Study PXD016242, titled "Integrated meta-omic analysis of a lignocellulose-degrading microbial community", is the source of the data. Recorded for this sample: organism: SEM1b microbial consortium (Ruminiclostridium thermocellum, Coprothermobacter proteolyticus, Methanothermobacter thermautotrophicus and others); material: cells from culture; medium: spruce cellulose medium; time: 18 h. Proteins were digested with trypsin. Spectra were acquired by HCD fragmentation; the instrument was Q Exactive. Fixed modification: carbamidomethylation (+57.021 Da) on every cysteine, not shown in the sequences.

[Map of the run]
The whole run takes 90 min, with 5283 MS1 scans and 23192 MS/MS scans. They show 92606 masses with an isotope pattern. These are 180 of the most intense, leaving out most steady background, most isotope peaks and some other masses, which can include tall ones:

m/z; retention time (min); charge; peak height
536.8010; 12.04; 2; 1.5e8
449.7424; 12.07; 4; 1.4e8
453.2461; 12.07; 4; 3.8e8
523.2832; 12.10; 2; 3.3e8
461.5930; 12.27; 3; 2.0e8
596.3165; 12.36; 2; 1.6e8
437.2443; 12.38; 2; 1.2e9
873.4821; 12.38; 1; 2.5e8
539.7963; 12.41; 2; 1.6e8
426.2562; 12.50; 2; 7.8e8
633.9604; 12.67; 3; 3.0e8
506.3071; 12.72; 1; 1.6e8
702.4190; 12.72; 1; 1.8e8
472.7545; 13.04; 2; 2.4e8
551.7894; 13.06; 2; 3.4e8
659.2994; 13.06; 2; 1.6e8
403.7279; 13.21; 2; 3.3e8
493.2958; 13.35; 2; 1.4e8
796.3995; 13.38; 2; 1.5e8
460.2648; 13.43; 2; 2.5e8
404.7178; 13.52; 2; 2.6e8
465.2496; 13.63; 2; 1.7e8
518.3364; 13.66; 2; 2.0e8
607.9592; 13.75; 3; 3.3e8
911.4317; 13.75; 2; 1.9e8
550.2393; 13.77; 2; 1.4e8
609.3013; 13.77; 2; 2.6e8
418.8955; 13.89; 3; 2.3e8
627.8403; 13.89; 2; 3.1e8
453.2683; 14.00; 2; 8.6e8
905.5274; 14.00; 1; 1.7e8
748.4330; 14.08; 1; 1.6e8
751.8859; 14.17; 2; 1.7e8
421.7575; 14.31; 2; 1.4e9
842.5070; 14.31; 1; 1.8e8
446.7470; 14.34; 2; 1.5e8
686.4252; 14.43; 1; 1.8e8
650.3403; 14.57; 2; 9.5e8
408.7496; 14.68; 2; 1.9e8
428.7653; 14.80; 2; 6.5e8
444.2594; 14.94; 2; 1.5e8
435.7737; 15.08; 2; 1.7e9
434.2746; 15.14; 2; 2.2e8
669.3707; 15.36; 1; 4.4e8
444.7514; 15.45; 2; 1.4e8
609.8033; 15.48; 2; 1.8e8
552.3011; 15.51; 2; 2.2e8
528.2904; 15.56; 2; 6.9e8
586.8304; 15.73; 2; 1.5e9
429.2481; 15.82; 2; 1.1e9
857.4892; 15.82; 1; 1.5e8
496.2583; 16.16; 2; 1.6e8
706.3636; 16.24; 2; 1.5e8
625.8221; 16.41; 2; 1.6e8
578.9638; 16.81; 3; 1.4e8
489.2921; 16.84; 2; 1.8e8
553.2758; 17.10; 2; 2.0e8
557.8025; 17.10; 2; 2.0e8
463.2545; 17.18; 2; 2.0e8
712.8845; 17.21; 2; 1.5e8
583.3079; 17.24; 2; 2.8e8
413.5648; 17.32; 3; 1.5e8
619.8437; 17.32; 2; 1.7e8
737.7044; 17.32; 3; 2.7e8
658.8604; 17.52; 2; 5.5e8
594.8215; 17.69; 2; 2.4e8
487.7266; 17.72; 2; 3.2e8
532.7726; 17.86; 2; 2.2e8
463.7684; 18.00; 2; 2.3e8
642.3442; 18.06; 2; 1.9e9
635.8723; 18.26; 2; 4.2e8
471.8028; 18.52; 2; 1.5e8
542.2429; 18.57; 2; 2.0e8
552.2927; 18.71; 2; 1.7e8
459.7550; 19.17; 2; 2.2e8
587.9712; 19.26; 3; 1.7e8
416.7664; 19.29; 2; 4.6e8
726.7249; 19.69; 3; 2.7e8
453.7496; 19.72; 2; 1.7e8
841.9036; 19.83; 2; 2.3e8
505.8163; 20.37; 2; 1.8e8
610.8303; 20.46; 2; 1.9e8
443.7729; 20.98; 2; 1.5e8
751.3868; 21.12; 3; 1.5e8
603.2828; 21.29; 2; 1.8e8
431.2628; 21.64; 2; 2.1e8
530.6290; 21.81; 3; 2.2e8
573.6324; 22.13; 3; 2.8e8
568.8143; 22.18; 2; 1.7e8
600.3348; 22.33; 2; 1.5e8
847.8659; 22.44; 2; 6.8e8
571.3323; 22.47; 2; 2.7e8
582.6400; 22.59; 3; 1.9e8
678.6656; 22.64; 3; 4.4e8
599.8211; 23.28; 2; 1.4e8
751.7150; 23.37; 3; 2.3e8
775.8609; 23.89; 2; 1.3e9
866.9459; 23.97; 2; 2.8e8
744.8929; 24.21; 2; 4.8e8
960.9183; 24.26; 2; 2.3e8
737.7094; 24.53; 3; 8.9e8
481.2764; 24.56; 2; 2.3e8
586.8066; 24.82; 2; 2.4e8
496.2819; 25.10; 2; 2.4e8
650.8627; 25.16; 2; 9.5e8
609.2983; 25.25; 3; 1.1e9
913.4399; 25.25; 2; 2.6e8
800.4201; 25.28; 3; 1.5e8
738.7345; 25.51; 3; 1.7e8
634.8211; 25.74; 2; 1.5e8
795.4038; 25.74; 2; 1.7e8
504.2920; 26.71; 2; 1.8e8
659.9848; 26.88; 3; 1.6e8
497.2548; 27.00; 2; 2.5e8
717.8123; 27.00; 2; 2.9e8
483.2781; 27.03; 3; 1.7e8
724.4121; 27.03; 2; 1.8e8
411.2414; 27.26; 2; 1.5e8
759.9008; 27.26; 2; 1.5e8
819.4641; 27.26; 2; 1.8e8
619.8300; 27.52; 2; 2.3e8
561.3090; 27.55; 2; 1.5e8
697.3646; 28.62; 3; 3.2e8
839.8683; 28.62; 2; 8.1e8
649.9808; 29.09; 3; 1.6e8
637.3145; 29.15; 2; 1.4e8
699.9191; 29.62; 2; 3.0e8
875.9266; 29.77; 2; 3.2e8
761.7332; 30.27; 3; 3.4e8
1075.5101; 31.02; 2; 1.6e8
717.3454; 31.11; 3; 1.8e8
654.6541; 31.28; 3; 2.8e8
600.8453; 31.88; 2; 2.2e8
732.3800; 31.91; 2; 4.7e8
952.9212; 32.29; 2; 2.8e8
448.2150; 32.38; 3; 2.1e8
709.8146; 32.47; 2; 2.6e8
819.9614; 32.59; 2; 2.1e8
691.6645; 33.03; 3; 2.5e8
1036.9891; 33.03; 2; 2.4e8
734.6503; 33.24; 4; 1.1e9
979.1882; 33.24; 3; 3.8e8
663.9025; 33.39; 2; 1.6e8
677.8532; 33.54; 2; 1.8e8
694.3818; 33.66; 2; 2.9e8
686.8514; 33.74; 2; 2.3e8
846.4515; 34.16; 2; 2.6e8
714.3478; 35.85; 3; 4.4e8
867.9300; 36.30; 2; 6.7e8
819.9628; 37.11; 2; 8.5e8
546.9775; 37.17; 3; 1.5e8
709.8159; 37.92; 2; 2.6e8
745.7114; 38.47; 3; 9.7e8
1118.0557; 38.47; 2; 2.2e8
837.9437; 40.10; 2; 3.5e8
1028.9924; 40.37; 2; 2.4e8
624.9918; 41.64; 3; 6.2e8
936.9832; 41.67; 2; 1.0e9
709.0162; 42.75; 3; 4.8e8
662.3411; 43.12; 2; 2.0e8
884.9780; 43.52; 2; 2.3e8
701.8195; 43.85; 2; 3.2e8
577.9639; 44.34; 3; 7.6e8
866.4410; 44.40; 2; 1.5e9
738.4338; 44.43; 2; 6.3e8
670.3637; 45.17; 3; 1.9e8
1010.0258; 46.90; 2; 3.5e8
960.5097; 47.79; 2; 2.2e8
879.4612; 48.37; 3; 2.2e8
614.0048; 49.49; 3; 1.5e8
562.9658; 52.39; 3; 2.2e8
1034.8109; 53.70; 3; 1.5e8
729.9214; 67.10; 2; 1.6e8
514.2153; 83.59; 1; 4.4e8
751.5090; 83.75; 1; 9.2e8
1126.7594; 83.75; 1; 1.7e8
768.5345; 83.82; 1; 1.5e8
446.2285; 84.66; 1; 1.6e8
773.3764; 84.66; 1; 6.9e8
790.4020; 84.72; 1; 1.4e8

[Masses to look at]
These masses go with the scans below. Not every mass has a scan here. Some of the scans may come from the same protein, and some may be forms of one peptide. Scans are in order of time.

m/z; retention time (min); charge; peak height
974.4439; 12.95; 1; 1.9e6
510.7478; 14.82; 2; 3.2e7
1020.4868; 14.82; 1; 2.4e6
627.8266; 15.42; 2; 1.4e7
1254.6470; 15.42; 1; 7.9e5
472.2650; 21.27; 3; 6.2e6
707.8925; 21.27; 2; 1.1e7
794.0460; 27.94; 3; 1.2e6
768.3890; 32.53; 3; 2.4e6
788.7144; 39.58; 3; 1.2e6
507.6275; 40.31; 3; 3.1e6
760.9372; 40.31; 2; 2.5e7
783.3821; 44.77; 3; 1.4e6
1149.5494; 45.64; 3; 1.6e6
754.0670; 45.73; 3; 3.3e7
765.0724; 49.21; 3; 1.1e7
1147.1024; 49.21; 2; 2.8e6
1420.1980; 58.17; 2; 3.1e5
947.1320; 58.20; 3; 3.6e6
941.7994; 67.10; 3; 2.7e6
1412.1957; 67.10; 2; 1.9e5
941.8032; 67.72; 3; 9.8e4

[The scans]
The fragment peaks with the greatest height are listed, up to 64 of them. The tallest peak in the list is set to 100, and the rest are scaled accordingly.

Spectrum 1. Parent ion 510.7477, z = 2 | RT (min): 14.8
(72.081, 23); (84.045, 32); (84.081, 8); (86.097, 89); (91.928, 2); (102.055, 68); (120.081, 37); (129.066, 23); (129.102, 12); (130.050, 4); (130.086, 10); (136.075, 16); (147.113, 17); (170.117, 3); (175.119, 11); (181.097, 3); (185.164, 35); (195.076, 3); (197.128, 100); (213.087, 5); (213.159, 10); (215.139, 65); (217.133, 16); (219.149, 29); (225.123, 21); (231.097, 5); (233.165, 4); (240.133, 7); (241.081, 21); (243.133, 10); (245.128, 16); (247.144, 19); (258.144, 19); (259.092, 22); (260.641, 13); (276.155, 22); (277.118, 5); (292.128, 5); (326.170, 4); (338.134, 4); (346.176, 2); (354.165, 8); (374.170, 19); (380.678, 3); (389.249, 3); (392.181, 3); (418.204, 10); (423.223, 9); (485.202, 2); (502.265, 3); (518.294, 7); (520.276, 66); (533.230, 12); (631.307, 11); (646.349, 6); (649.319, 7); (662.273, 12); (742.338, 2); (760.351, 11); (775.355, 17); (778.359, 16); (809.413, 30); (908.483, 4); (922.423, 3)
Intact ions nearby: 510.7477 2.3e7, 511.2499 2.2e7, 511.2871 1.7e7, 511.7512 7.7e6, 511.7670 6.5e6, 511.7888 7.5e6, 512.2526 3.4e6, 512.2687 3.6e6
Annotation:
* 147.113 = y1 +K
* 276.155 = y2 +E
* 423.223 = y3 +F
* 520.276 = y4 +P
* 260.641 = y4^2+
* 649.319 = y5 +E
* 778.359 = y6 +E
* 243.133 = b2 +EI
* 129.102 = y1-18
* 130.086 = y1-17
* 258.144 = y2-18
* 502.265 = y4-18
* 631.307 = y5-18
* 760.351 = y6-18
* 380.678 = y6-18^2+
* 225.123 = b2-18
* 354.165 = b3-18
* 102.055 = a1
* 215.139 = a2
* 217.133 = PF-28 internal
* 231.097 = EE-28 internal
* 241.081 = EE-18 internal
* 245.128 = PF internal
* 259.092 = EE internal
* 277.118 = FE internal
* 374.170 = EPF internal
* 84.045 = immonium E-18
* 84.081 = immonium K-17
* 86.097 = immonium L/I
* 120.081 = immonium F
Possible peptides: {"EIEEPFEK": "99%"}
Likely also present: IVYQELTR (2+), giving y1 175.119, b2 213.159, y3 389.249, y4 518.294, y5 646.349, y6 809.413, y7 908.483

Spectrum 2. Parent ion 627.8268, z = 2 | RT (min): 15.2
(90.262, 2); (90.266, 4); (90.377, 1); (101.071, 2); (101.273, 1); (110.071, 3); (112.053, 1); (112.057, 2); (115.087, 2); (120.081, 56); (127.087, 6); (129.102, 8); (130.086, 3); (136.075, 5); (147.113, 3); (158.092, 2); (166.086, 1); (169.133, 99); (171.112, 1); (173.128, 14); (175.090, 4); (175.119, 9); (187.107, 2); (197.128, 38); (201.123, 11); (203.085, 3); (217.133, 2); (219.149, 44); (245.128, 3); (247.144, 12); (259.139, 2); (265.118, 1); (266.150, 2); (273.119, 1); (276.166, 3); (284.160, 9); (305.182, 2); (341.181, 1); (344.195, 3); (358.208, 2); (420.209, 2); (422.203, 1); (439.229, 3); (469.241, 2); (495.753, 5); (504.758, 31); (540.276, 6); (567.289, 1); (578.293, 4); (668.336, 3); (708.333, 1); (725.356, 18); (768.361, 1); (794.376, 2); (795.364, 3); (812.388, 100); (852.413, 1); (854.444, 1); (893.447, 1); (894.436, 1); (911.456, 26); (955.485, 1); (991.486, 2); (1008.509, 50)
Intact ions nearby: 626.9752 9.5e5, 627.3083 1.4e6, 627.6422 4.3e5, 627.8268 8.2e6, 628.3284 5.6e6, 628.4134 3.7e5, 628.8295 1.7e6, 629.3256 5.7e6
Annotation:
* 175.119 = y1 +R
* 276.166 = y2 +T
* 439.229 = y3 +Y
* 540.276 = y4 +T
* 668.336 = y5 +Q
* 725.356 = y6 +G
* 812.388 = y7 +S
* 911.456 = y8 +V
* 1008.509 = y9 +P
* 504.758 = y9^2+
* 578.293 = y10^2+ +F
* 247.144 = b2 +VF
* 344.195 = b3 +P
* 158.092 = y1-17
* 259.139 = y2-17
* 422.203 = y3-17
* 708.333 = y6-17
* 794.376 = y7-18
* 795.364 = y7-17
* 893.447 = y8-18
* 894.436 = y8-17
* 991.486 = y9-17
* 495.753 = y9-18^2+
* 219.149 = a2
* 169.133 = PV-28 internal
* 187.107 = VS internal
* 197.128 = PV internal
* 217.133 = FP-28 internal
* 245.128 = FP internal
* 265.118 = TY internal
* 266.150 = PVS-18 internal
* 273.119 = SGQ internal
* 284.160 = PVS internal
* 341.181 = PVSG internal
* 469.241 = PVSGQ internal
* 101.071 = immonium Q
* 120.081 = immonium F
* 136.075 = immonium Y
Possible peptides: {"VFPVSGQTYTR": "99%"}

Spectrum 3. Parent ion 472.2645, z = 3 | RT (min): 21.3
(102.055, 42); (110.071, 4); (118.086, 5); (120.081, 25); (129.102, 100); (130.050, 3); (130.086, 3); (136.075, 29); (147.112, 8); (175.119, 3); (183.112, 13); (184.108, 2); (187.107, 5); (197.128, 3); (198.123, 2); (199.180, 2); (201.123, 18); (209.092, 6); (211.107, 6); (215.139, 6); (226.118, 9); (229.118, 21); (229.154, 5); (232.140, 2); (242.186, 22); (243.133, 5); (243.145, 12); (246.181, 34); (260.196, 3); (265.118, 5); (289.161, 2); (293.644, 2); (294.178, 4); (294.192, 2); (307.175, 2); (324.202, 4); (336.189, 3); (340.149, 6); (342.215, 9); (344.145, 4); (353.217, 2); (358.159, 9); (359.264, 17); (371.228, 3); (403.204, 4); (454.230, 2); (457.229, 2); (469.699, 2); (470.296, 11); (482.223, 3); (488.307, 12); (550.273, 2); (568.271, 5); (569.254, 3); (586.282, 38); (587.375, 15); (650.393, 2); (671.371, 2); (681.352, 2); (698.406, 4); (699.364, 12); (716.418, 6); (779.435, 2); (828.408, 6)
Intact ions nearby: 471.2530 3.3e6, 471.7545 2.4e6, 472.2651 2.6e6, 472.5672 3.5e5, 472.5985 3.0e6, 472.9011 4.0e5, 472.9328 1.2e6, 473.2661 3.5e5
Annotation:
* 118.086 = y1 +V
* 246.181 = y2 +K
* 359.264 = y3 +L
* 488.307 = y4 +E
* 587.375 = y5 +V
* 294.192 = y5^2+
* 716.418 = y6 +E
* 243.145 = b2 +NK
* 342.215 = b3 +V
* 586.282 = b5 +ED
* 293.644 = b5^2+
* 699.364 = b6 +I
* 828.408 = b7 +E
* 229.154 = y2-17
* 470.296 = y4-18
* 698.406 = y6-18
* 226.118 = b2-17
* 324.202 = b3-18
* 454.230 = b4-17
* 568.271 = b5-18
* 569.254 = b5-17
* 681.352 = b6-18
* 671.371 = a6
* 340.149 = EDI-18 internal
* 344.145 = VED internal
* 353.217 = ELK-18 internal
* 358.159 = EDI internal
* 371.228 = ELK internal
* 457.229 = VEDI internal
* 102.055 = immonium E
Possible peptides: {"NKVEDIEVELKV": "99%"}

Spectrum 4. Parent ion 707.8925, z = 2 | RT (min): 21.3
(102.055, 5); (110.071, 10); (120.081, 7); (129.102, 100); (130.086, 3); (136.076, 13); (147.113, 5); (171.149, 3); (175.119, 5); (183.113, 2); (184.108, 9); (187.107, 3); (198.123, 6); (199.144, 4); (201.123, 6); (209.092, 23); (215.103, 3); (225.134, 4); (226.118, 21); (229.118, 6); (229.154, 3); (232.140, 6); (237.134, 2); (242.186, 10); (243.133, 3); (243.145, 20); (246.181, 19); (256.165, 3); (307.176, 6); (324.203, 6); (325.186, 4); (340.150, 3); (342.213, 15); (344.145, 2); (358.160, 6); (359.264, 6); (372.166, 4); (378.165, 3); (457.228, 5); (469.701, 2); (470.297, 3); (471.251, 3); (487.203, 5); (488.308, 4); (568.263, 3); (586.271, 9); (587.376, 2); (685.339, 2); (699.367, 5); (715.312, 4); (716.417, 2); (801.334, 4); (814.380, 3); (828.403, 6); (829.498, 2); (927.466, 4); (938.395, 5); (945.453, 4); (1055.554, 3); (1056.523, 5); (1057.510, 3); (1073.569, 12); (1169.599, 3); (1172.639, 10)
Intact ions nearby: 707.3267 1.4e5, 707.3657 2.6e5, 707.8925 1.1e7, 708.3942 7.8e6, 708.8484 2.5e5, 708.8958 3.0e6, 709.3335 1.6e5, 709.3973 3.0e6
The same neutral mass as scan 3, at another charge and at about the same time. The peaks in common include scan 3's b3, b6, b7, y2, y3, y4, y5 and y6.
Annotation:
* 246.181 = y2 +KV
* 359.264 = y3 +L
* 488.308 = y4 +E
* 587.376 = y5 +V
* 716.417 = y6 +E
* 829.498 = y7 +I
* 1073.569 = y9 +ED
* 1172.639 = y10 +V
* 243.145 = b2 +NK
* 342.213 = b3 +V
* 471.251 = b4 +E
* 699.367 = b6 +DI
* 828.403 = b7 +E
* 927.466 = b8 +V
* 1056.523 = b9 +E
* 1169.599 = b10 +L
* 229.154 = y2-17
* 470.297 = y4-18
* 1055.554 = y9-18
* 225.134 = b2-18
* 226.118 = b2-17
* 324.203 = b3-18
* 325.186 = b3-17
* 568.263 = b5-18
* 340.150 = EDI-18 internal
* 344.145 = VED internal
* 358.160 = EDI internal
* 457.228 = VEDI internal
* 487.203 = EDIE internal
* 102.055 = immonium E
Possible peptides: {"NKVEDIEVELKV": "99%"}

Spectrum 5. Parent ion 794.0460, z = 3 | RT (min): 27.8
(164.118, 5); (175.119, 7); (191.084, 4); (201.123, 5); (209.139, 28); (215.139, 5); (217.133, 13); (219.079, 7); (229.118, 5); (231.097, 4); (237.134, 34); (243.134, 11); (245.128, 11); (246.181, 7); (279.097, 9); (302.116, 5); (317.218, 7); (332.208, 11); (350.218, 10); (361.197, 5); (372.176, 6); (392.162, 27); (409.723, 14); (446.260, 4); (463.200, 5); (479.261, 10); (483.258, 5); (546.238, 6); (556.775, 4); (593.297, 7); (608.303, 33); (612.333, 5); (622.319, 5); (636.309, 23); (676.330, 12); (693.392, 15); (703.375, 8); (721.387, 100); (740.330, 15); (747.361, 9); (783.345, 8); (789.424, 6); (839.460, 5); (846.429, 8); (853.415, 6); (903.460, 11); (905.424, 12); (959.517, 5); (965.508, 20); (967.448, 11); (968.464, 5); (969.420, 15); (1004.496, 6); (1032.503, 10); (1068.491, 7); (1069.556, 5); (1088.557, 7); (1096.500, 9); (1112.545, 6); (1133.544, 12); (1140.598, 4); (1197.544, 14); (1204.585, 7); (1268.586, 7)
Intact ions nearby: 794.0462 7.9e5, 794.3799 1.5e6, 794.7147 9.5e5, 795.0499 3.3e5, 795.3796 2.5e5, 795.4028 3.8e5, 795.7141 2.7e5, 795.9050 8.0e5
Annotation:
* 246.181 = y2 +VK
* 317.218 = y3 +A
* 446.260 = y4 +E
* 740.330 = y6 +MM[Dioxidation]
* 853.415 = y7 +I
* 967.448 = y8 +N
* 1096.500 = y9 +E
* 1197.544 = y10 +T
* 1268.586 = y11 +A
* 237.134 = b2 +HV
* 350.218 = b3 +L
* 479.261 = b4 +E
* 608.303 = b5 +E
* 721.387 = b6 +L
* 361.197 = b6^2+
* 409.723 = b7^2+ +P
* 965.508 = b8 +F
* 483.258 = b8^2+
* 1112.545 = b9 +M[Oxidation]
* 556.775 = b9^2+
* 332.208 = b3-18
* 703.375 = b6-18
* 209.139 = a2
* 693.392 = a6
* 191.084 = M[Oxidation]A-28 internal
* 215.139 = LE-28 internal
* 217.133 = PF-28 internal
* 219.079 = M[Oxidation]A internal
* 231.097 = TE internal
* 243.134 = LE internal
* 245.128 = PF internal
* 372.176 = LEE internal
* 392.162 = PFM[Oxidation] internal
* 463.200 = PFM[Oxidation]A internal
Possible peptides: {"HVLEELPFM[Oxidation]ATENIMM[Dioxidation]EAVK": "55%", "HVLEELPFM[Oxidation]ATENIM[Dioxidation]MEAVK": "35%"}
The fragments leave the site open.

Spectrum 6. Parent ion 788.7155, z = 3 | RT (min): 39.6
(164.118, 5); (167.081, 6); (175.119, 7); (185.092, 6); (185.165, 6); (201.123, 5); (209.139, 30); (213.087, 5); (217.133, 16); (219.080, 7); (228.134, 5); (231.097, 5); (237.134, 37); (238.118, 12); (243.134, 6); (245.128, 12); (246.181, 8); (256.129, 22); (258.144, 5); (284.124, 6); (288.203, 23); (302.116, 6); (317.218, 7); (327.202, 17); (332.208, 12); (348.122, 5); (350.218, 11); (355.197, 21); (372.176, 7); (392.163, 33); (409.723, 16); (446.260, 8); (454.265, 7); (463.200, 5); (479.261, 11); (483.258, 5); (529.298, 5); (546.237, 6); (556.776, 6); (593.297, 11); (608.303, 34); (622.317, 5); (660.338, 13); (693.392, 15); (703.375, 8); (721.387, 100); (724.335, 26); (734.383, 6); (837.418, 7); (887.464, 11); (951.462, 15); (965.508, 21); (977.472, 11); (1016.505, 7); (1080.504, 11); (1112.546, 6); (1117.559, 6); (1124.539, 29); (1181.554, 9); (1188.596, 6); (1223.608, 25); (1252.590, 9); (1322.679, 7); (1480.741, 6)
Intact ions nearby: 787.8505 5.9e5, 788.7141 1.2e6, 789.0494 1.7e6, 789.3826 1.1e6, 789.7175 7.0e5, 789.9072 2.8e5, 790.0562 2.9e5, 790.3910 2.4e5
Annotation:
* 246.181 = y2 +VK
* 317.218 = y3 +A
* 446.260 = y4 +E
* 593.297 = y5 +M[Oxidation]
* 724.335 = y6 +M
* 837.418 = y7 +I
* 951.462 = y8 +N
* 1080.504 = y9 +E
* 1181.554 = y10 +T
* 1252.590 = y11 +A
* 237.134 = b2 +HV
* 350.218 = b3 +L
* 479.261 = b4 +E
* 608.303 = b5 +E
* 721.387 = b6 +L
* 409.723 = b7^2+ +P
* 965.508 = b8 +F
* 483.258 = b8^2+
* 1112.546 = b9 +M[Oxidation]
* 556.776 = b9^2+
* 529.298 = y5-64
* 660.338 = y6-64
* 887.464 = y8-64
* 1016.505 = y9-64
* 1117.559 = y10-64
* 1188.596 = y11-64
* 332.208 = b3-18
* 703.375 = b6-18
* 209.139 = a2
* 693.392 = a6
* 213.087 = TE-18 internal
* 217.133 = PF-28 internal
* 219.080 = M[Oxidation]A internal
* 228.134 = NI internal
* 231.097 = TE internal
* 243.134 = LE internal
* 245.128 = PF internal
* 348.122 = M[Oxidation]EA internal
* 372.176 = LEE internal
* 392.163 = PFM[Oxidation] internal
* 463.200 = PFM[Oxidation]A internal
Possible peptides: {"HVLEELPFM[Oxidation]ATENIMM[Oxidation]EAVK": "95%"}

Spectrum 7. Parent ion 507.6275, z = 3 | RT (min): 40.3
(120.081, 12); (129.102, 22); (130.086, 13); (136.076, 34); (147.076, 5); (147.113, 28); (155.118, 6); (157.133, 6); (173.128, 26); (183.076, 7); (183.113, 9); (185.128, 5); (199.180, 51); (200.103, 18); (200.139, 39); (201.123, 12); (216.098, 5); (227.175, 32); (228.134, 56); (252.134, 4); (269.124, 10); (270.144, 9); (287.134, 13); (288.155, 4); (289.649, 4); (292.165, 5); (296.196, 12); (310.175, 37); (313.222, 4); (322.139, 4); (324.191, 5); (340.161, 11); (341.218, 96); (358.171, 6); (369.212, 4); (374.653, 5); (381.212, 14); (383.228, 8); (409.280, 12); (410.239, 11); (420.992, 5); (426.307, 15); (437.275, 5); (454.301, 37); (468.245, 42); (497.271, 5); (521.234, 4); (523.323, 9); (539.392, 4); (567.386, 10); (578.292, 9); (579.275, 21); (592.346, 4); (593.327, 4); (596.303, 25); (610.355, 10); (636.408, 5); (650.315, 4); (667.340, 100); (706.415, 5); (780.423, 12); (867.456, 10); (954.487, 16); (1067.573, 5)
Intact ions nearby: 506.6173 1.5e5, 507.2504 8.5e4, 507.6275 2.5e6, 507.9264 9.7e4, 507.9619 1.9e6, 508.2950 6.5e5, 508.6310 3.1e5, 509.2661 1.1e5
Annotation:
* 147.113 = y1 +K
* 310.175 = y2 +Y
* 381.212 = y3 +A
* 468.245 = y4 +S
* 596.303 = y5 +Q
* 667.340 = y6 +A
* 780.423 = y7 +I
* 867.456 = y8 +S
* 954.487 = y9 +S
* 1067.573 = y10 +L
* 227.175 = b2 +IL
* 341.218 = b3 +N
* 454.301 = b4 +L
* 567.386 = b5 +L
* 129.102 = y1-18
* 130.086 = y1-17
* 292.165 = y2-18
* 147.076 = y2-17^2+
* 578.292 = y5-18
* 579.275 = y5-17
* 289.649 = y5-18^2+
* 650.315 = y6-17
* 324.191 = b3-17
* 437.275 = b4-17
* 636.408 = b6-18
* 199.180 = a2
* 313.222 = a3
* 426.307 = a4
* 539.392 = a5
* 157.133 = IA-28 internal
* 173.128 = LS-28 internal
* 183.113 = LS-18 internal
* 185.128 = IA internal
* 200.103 = AQ internal
* 200.139 = LN-28 internal
* 201.123 = LS internal
* 216.098 = QS internal
* 228.134 = LN internal
* 269.124 = AQS-18 internal
* 270.144 = LSS-18 internal
* 287.134 = AQS internal
* 288.155 = LSS internal
* 322.139 = SAY internal
* 358.171 = AQSA internal
* 136.076 = immonium Y
Possible peptides: {"ILNLLSSIAQSAYK": "99%"}

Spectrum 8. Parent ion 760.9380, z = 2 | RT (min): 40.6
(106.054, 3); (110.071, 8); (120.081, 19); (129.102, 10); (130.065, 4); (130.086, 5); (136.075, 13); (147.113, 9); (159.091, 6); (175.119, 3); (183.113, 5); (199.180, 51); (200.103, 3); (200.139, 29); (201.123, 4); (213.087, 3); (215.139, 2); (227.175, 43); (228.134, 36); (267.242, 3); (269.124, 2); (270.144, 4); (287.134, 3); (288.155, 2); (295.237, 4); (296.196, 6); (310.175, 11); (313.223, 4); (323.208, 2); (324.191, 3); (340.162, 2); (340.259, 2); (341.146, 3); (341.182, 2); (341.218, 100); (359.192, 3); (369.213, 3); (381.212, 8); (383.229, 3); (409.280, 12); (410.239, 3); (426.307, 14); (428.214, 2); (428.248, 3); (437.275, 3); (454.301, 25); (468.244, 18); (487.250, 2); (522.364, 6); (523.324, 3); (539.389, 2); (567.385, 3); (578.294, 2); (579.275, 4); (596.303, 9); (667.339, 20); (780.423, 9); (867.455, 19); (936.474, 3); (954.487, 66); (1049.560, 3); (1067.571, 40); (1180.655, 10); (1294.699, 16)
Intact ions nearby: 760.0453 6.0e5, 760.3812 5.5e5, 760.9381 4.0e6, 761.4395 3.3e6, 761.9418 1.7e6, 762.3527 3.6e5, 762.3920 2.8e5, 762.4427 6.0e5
The same neutral mass as scan 7, in a different charge state and at about the same time. Shared peaks include scan 7's y3, y4, y5, y6, y7, y8, y9 and y10.
Annotation:
* 147.113 = y1 +K
* 310.175 = y2 +Y
* 381.212 = y3 +A
* 468.244 = y4 +S
* 596.303 = y5 +Q
* 667.339 = y6 +A
* 780.423 = y7 +I
* 867.455 = y8 +S
* 954.487 = y9 +S
* 1067.571 = y10 +L
* 1180.655 = y11 +L
* 1294.699 = y12 +N
* 227.175 = b2 +IL
* 341.218 = b3 +N
* 454.301 = b4 +L
* 567.385 = b5 +L
* 129.102 = y1-18
* 130.086 = y1-17
* 578.294 = y5-18
* 579.275 = y5-17
* 936.474 = y9-18
* 1049.560 = y10-18
* 323.208 = b3-18
* 324.191 = b3-17
* 437.275 = b4-17
* 199.180 = a2
* 313.223 = a3
* 426.307 = a4
* 539.389 = a5
* 183.113 = LS-18 internal
* 200.103 = AQ internal
* 200.139 = LN-28 internal
* 201.123 = LS internal
* 228.134 = LN internal
* 269.124 = AQS-18 internal
* 270.144 = LSS-18 internal
* 287.134 = AQS internal
* 288.155 = LSS internal
* 359.192 = SSIA internal
* 428.248 = NLLS internal
* 136.075 = immonium Y
Possible peptides: {"ILNLLSSIAQSAYK": "99%"}

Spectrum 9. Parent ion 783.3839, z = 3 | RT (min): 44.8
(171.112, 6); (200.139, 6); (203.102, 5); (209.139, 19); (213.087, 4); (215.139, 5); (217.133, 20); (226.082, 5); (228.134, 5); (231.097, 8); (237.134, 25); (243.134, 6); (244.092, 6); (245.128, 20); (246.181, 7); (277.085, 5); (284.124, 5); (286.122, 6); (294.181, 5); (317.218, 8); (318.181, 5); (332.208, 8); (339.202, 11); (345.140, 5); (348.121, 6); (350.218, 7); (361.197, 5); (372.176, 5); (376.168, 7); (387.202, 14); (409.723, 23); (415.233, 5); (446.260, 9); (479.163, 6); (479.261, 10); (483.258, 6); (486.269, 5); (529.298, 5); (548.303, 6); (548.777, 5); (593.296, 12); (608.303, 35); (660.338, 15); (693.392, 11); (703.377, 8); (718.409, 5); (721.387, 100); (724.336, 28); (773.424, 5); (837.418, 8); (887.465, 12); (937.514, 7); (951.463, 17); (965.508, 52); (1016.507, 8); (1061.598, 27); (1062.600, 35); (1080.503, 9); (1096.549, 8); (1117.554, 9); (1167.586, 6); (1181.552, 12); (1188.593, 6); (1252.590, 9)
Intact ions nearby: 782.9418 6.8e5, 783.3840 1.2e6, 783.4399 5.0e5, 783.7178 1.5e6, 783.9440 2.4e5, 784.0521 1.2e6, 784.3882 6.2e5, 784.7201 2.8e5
Relative to scan 6, the neutral mass is about 15.99 Da lighter. The peaks in common include that scan's y4, y5, y6, y7, y8, y9, y10 and y11. Moved by the same mass, divided by the ion's charge: scan 6's b9 to 1096.549, b9^2+ to 548.777.
Annotation:
* 246.181 = y2 +VK
* 317.218 = y3 +A
* 446.260 = y4 +E
* 593.296 = y5 +M[Oxidation]
* 724.336 = y6 +M
* 837.418 = y7 +I
* 951.463 = y8 +N
* 1080.503 = y9 +E
* 1181.552 = y10 +T
* 1252.590 = y11 +A
* 237.134 = b2 +HV
* 350.218 = b3 +L
* 479.261 = b4 +E
* 608.303 = b5 +E
* 721.387 = b6 +L
* 361.197 = b6^2+
* 409.723 = b7^2+ +P
* 965.508 = b8 +F
* 483.258 = b8^2+
* 1096.549 = b9 +M
* 548.777 = b9^2+
* 1167.586 = b10 +A
* 529.298 = y5-64
* 660.338 = y6-64
* 773.424 = y7-64
* 887.465 = y8-64
* 1016.507 = y9-64
* 1117.554 = y10-64
* 1188.593 = y11-64
* 332.208 = b3-18
* 703.377 = b6-18
* 209.139 = a2
* 693.392 = a6
* 937.514 = a8
* 171.112 = AV internal
* 200.139 = NI-28 internal
* 203.102 = TE-28 internal
* 213.087 = TE-18 internal
* 215.139 = LE-28 internal
* 217.133 = PF-28 internal
* 226.082 = EN-18 internal
* 228.134 = NI internal
* 231.097 = TE internal
* 243.134 = LE internal
* 244.092 = EN internal
* 245.128 = PF internal
* 277.085 = M[Oxidation]E internal
* 345.140 = TEN internal
* 348.121 = M[Oxidation]EA internal
* 372.176 = LEE internal
* 376.168 = PFM internal
* 479.163 = MM[Oxidation]EA internal
Possible peptides: {"HVLEELPFMATENIMM[Oxidation]EAVK": "95%"}

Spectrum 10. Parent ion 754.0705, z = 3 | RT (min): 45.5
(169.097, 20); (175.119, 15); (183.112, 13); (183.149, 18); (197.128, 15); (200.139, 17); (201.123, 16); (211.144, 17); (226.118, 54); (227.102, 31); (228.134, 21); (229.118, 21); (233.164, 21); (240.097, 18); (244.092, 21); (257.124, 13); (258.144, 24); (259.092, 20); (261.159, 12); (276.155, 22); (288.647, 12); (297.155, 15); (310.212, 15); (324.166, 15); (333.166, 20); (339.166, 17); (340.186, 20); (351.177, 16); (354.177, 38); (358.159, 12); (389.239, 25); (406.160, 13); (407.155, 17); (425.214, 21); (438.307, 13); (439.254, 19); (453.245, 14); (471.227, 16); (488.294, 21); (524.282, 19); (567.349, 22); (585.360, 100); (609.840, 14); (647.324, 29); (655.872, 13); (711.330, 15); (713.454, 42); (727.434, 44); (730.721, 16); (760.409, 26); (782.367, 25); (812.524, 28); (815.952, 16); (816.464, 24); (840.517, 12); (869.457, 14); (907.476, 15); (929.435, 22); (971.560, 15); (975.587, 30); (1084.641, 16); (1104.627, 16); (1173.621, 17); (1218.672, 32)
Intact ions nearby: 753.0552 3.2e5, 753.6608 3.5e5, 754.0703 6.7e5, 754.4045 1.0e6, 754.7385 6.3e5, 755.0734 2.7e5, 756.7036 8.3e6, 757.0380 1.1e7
Annotation:
* 276.155 = y2 +EK
* 389.239 = y3 +L
* 585.360 = y5 +PV
* 713.454 = y6 +K
* 812.524 = y7 +V
* 975.587 = y8 +Y
* 488.294 = y8^2+
* 1104.627 = y9 +E
* 1218.672 = y10 +N
* 609.840 = y10^2+
* 169.097 = b2 +AP
* 297.155 = b3 +Q
* 425.214 = b4 +Q
* 524.282 = b5 +V
* 782.367 = b7 +EE
* 929.435 = b8 +F
* 258.144 = y2-18
* 567.349 = y5-18
* 310.212 = PVL internal
* 354.177 = PQQ internal
* 358.159 = VEE internal
* 406.160 = EEF internal
* 407.155 = NEY internal
* 438.307 = KPVL internal
* 439.254 = PVLE internal
* 453.245 = PQQV internal
* 711.330 = PQQVEE internal
Possible peptides: {"APQQVEEFINEYVKPVLEK": "99%"}

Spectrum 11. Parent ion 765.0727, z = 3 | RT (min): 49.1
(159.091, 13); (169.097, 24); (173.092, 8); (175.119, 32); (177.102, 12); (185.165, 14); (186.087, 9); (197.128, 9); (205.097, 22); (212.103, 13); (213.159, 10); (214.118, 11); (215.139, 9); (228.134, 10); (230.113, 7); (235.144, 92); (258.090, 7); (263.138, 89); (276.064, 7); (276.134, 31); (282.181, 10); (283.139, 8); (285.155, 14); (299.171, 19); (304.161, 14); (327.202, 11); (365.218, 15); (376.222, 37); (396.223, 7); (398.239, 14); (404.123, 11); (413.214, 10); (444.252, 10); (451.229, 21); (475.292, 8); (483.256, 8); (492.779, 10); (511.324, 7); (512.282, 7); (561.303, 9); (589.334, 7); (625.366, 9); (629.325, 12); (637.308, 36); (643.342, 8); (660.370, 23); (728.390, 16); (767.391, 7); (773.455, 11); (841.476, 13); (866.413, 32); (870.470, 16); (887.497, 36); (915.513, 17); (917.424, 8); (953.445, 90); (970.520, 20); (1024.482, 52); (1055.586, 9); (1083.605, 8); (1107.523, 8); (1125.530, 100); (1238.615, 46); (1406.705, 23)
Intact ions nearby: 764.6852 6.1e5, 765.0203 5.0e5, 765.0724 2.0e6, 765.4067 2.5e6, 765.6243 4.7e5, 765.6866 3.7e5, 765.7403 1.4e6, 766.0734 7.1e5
Annotation:
* 175.119 = y1 +R
* 304.161 = y2 +E
* 451.229 = y3 +F
* 637.308 = y4 +W
* 866.413 = y6 +TQ
* 953.445 = y7 +S
* 1024.482 = y8 +A
* 1125.530 = y9 +T
* 1238.615 = y10 +I
* 1406.705 = y12 +PA
* 263.138 = b2 +YV
* 376.222 = b3 +I
* 475.292 = b4 +V
* 589.334 = b5 +N
* 660.370 = b6 +A
* 773.455 = b7 +L
* 887.497 = b8 +N
* 1055.586 = b10 +PA
* 1107.523 = y9-18
* 643.342 = b6-17
* 870.470 = b8-17
* 235.144 = a2
* 169.097 = PA internal
* 173.092 = TA internal
* 185.165 = VI-28 internal
* 186.087 = NA internal
* 197.128 = IT-18 internal
* 212.103 = NP internal
* 213.159 = VI internal
* 214.118 = VN internal
* 215.139 = IT internal
* 228.134 = LN internal
* 230.113 = TQ internal
* 282.181 = PAI internal
* 283.139 = NPA internal
* 285.155 = VNA internal
* 299.171 = NAL internal
* 327.202 = IVN internal
* 396.223 = ALNP internal
* 398.239 = IVNA internal
* 413.214 = NALN internal
* 159.091 = immonium W
Possible peptides: {"YVIVNALNPAITASTQWFER": "99%"}

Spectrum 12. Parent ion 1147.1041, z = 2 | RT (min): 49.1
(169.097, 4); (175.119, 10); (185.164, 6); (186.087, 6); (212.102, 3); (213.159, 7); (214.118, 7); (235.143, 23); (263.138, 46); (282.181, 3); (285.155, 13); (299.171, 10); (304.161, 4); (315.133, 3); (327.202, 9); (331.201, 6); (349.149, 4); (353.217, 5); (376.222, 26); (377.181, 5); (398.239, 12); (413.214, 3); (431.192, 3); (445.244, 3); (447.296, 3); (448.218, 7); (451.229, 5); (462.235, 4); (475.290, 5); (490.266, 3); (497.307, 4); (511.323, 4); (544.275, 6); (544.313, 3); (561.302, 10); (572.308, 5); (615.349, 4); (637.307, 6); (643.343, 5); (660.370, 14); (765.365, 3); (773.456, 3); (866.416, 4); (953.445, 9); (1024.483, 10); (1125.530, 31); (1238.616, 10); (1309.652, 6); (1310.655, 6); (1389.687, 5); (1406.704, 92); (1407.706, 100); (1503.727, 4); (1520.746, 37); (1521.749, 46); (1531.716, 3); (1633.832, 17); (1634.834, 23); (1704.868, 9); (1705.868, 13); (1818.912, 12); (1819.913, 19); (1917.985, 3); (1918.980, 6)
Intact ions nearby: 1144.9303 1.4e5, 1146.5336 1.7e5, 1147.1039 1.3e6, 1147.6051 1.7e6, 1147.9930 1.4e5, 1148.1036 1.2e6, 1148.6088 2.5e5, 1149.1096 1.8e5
Same neutral mass as scan 11, at another charge and at about the same time. The peaks in common include that scan's y3, y4, y6, y7, y8, y9, y10 and y12.
Annotation:
* 175.119 = y1 +R
* 304.161 = y2 +E
* 451.229 = y3 +F
* 637.307 = y4 +W
* 765.365 = y5 +Q
* 866.416 = y6 +T
* 953.445 = y7 +S
* 1024.483 = y8 +A
* 1125.530 = y9 +T
* 1238.616 = y10 +I
* 1309.652 = y11 +A
* 1406.704 = y12 +P
* 1520.746 = y13 +N
* 1633.832 = y14 +L
* 1704.868 = y15 +A
* 1818.912 = y16 +N
* 1917.985 = y17 +V
* 263.138 = b2 +YV
* 376.222 = b3 +I
* 475.290 = b4 +V
* 660.370 = b6 +NA
* 773.456 = b7 +L
* 1389.687 = y12-17
* 1503.727 = y13-17
* 572.308 = b5-17
* 643.343 = b6-17
* 235.143 = a2
* 447.296 = a4
* 169.097 = PA internal
* 185.164 = VI-28 internal
* 186.087 = NA internal
* 212.102 = NP internal
* 213.159 = VI internal
* 214.118 = VN internal
* 282.181 = PAI internal
* 285.155 = VNA internal
* 299.171 = NAL internal
* 327.202 = IVN internal
* 398.239 = IVNA internal
* 413.214 = NALN internal
* 1310.655 = y11 13C
* 1407.706 = y12 13C
* 1521.749 = y13 13C
* 1634.834 = y14 13C
* 1705.868 = y15 13C
* 1819.913 = y16 13C
* 1918.980 = y17 13C
Possible peptides: {"YVIVNALNPAITASTQWFER": "99%"}

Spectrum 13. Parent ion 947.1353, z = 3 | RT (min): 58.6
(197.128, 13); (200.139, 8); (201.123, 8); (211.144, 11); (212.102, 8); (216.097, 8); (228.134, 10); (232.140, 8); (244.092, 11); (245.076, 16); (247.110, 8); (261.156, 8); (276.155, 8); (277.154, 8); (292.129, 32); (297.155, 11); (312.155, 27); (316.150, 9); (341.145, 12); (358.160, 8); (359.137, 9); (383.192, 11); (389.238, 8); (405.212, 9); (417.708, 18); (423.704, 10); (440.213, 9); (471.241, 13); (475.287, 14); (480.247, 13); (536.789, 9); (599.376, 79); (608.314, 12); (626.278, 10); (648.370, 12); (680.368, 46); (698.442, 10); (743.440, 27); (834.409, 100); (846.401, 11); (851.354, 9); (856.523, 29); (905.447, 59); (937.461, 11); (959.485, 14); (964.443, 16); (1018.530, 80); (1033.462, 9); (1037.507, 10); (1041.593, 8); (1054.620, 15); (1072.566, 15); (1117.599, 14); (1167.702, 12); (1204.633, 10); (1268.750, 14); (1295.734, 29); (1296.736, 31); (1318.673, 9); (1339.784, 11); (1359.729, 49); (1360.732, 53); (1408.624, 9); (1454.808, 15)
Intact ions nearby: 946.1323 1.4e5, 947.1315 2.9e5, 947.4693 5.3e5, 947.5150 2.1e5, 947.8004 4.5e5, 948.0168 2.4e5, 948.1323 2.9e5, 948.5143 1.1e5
Annotation:
* 232.140 = y2 +GR
* 608.314 = y5 +NYV
* 834.409 = y7 +PE
* 417.708 = y7^2+
* 905.447 = y8 +A
* 1018.530 = y9 +L
* 1117.599 = y10 +V
* 1204.633 = y11 +S
* 1318.673 = y12 +N
* 851.354 = b8
* 964.443 = b9 +L
* 1408.624 = b13
* 1033.462 = b10-18
* 316.150 = SID internal
* 341.145 = PEN internal
* 358.160 = IDE internal
* 405.212 = FGLS internal
* 471.241 = IDEL internal
Possible peptides: {"IAADEM[Oxidation]FGLSIDELNSVLAPENYVGR": "90%"}

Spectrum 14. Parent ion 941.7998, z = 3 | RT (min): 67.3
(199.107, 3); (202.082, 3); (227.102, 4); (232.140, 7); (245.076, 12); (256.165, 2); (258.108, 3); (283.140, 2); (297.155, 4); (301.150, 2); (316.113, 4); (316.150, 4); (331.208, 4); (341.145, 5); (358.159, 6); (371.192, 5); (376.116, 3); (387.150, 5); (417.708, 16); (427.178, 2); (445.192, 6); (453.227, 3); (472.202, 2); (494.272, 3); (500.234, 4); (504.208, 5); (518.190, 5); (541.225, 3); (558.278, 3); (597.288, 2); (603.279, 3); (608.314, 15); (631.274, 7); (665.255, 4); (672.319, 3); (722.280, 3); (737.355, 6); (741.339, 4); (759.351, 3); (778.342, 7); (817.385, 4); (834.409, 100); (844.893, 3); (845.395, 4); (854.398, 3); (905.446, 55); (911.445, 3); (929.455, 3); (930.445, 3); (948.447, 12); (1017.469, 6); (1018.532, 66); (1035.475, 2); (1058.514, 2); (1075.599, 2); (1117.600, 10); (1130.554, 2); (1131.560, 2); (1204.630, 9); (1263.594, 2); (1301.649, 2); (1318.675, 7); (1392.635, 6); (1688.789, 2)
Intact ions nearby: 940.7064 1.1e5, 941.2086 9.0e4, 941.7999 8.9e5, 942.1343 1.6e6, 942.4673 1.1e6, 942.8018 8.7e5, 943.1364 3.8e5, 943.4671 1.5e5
Against scan 13, the neutral mass is about 16.01 Da lighter. Shared peaks include that scan's y5, y7, y7^2+, y8, y9, y10, y11 and y12. Moved by the same mass: scan 13's b9 to 948.447, b13 to 1392.635.
Annotation:
* 232.140 = y2 +GR
* 331.208 = y3 +V
* 494.272 = y4 +Y
* 608.314 = y5 +N
* 737.355 = y6 +E
* 834.409 = y7 +P
* 417.708 = y7^2+
* 905.446 = y8 +A
* 453.227 = y8^2+
* 1018.532 = y9 +L
* 1117.600 = y10 +V
* 1204.630 = y11 +S
* 1318.675 = y12 +N
* 256.165 = b3 +IAA
* 371.192 = b4 +D
* 500.234 = b5 +E
* 631.274 = b6 +M
* 778.342 = b7 +F
* 948.447 = b9 +GL
* 1035.475 = b10 +S
* 1263.594 = b12 +ID
* 1392.635 = b13 +E
* 817.385 = y7-17
* 1301.649 = y12-17
* 930.445 = b9-18
* 1017.469 = b10-18
* 1130.554 = b11-18
* 1688.789 = b16-18
* 603.279 = a6
* 199.107 = PE-28 internal
* 202.082 = NS internal
* 227.102 = PE internal
* 245.076 = DE internal
* 258.108 = AAD internal
* 283.140 = NSV-18 internal
* 301.150 = NSV internal
* 316.113 = ADE internal
* 316.150 = SID internal
* 341.145 = PEN internal
* 358.159 = IDE internal
* 376.116 = DEM internal
* 387.150 = AADE internal
* 445.192 = SIDE internal
* 472.202 = DELN internal
* 504.208 = PENY internal
* 1131.560 = b11-18 13C
Possible peptides: {"IAADEMFGLSIDELNSVLAPENYVGR": "99%"}

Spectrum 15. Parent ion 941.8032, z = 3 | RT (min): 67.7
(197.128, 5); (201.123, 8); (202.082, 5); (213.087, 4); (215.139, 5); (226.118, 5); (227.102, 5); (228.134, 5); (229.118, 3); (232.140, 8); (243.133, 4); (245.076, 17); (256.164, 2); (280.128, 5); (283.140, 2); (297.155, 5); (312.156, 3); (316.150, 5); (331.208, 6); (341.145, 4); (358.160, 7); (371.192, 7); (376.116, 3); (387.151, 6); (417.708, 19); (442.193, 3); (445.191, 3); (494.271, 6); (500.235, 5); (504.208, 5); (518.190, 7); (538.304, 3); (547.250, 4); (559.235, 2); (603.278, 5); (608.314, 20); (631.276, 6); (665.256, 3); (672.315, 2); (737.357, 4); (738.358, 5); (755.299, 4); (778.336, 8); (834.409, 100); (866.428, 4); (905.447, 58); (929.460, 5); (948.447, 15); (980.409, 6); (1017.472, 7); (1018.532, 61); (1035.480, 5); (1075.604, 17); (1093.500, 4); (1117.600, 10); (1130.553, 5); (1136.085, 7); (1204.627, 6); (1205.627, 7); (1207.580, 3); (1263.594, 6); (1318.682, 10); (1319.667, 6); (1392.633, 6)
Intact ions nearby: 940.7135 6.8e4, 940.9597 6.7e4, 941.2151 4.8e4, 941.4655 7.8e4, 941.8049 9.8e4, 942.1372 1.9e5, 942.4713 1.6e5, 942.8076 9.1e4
The same precursor as scan 14 and at about the same time. The peaks in common include that scan's y6, y7, y7^2+, y8, y9, y10, y11 and y12.
Annotation:
* 232.140 = y2 +GR
* 331.208 = y3 +V
* 494.271 = y4 +Y
* 608.314 = y5 +N
* 737.357 = y6 +E
* 834.409 = y7 +P
* 417.708 = y7^2+
* 905.447 = y8 +A
* 1018.532 = y9 +L
* 1117.600 = y10 +V
* 1204.627 = y11 +S
* 1318.682 = y12 +N
* 256.164 = b3 +IAA
* 371.192 = b4 +D
* 500.235 = b5 +E
* 631.276 = b6 +M
* 778.336 = b7 +F
* 948.447 = b9 +GL
* 1035.480 = b10 +S
* 1263.594 = b12 +ID
* 1392.633 = b13 +E
* 1017.472 = b10-18
* 1130.553 = b11-18
* 603.278 = a6
* 201.123 = LS internal
* 202.082 = NS internal
* 215.139 = EL-28 internal
* 227.102 = PE internal
* 228.134 = LN internal
* 229.118 = ID internal
* 243.133 = EL internal
* 245.076 = DE internal
* 316.150 = SID internal
* 341.145 = PEN internal
* 358.160 = IDE internal
* 376.116 = DEM internal
* 387.151 = AADE internal
* 445.191 = SIDE internal
* 504.208 = PENY internal
* 1205.627 = y11 13C
Possible peptides: {"IAADEMFGLSIDELNSVLAPENYVGR": "99%"}

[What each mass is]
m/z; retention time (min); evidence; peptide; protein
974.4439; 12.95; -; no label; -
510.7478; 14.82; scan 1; EIEEPFEK; Adenylosuccinate lyase (A3DDE7)
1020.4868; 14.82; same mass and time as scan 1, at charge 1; EIEEPFEK; Adenylosuccinate lyase (A3DDE7)
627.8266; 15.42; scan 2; VFPVSGQTYTR; Adenylosuccinate lyase (A3DDE7)
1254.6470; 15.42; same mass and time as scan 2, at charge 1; VFPVSGQTYTR; Adenylosuccinate lyase (A3DDE7)
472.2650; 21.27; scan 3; NKVEDIEVELKV; Adenylosuccinate lyase (A3DDE7)
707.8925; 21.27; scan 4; NKVEDIEVELKV; Adenylosuccinate lyase (A3DDE7)
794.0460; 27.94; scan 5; HVLEELPFM[Oxidation]ATENIMM[Dioxidation]EAVK (site uncertain); Adenylosuccinate lyase (A3DDE7)
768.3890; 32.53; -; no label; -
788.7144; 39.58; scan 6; HVLEELPFM[Oxidation]ATENIMM[Oxidation]EAVK; Adenylosuccinate lyase (A3DDE7)
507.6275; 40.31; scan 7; ILNLLSSIAQSAYK; Adenylosuccinate lyase (A3DDE7)
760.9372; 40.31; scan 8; ILNLLSSIAQSAYK; Adenylosuccinate lyase (A3DDE7)
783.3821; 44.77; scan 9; HVLEELPFMATENIMM[Oxidation]EAVK; Adenylosuccinate lyase (A3DDE7)
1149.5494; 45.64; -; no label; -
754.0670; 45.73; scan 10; APQQVEEFINEYVKPVLEK; Adenylosuccinate lyase (A3DDE7)
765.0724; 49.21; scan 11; YVIVNALNPAITASTQWFER; Adenylosuccinate lyase (A3DDE7)
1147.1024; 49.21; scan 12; YVIVNALNPAITASTQWFER; Adenylosuccinate lyase (A3DDE7)
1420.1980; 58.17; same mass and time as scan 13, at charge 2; IAADEM[Oxidation]FGLSIDELNSVLAPENYVGR; Adenylosuccinate lyase (A3DDE7)
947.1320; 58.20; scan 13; IAADEM[Oxidation]FGLSIDELNSVLAPENYVGR; Adenylosuccinate lyase (A3DDE7)
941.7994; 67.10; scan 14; IAADEMFGLSIDELNSVLAPENYVGR; Adenylosuccinate lyase (A3DDE7)
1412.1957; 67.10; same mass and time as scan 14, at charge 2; IAADEMFGLSIDELNSVLAPENYVGR; Adenylosuccinate lyase (A3DDE7)
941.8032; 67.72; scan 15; IAADEMFGLSIDELNSVLAPENYVGR; Adenylosuccinate lyase (A3DDE7)

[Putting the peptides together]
- Scans 1, 2, 3, 4, 5, 6, 7, 8, 9, 10, 11, 12, 13, 14 and 15: 8 peptides of Adenylosuccinate lyase (Cthe_0741, A3DDE7, Acetivibrio thermocellus). These scans cover residues 227-237, 243-256, 269-276, 302-321, 364-383 and 419-475 of its 475 residues.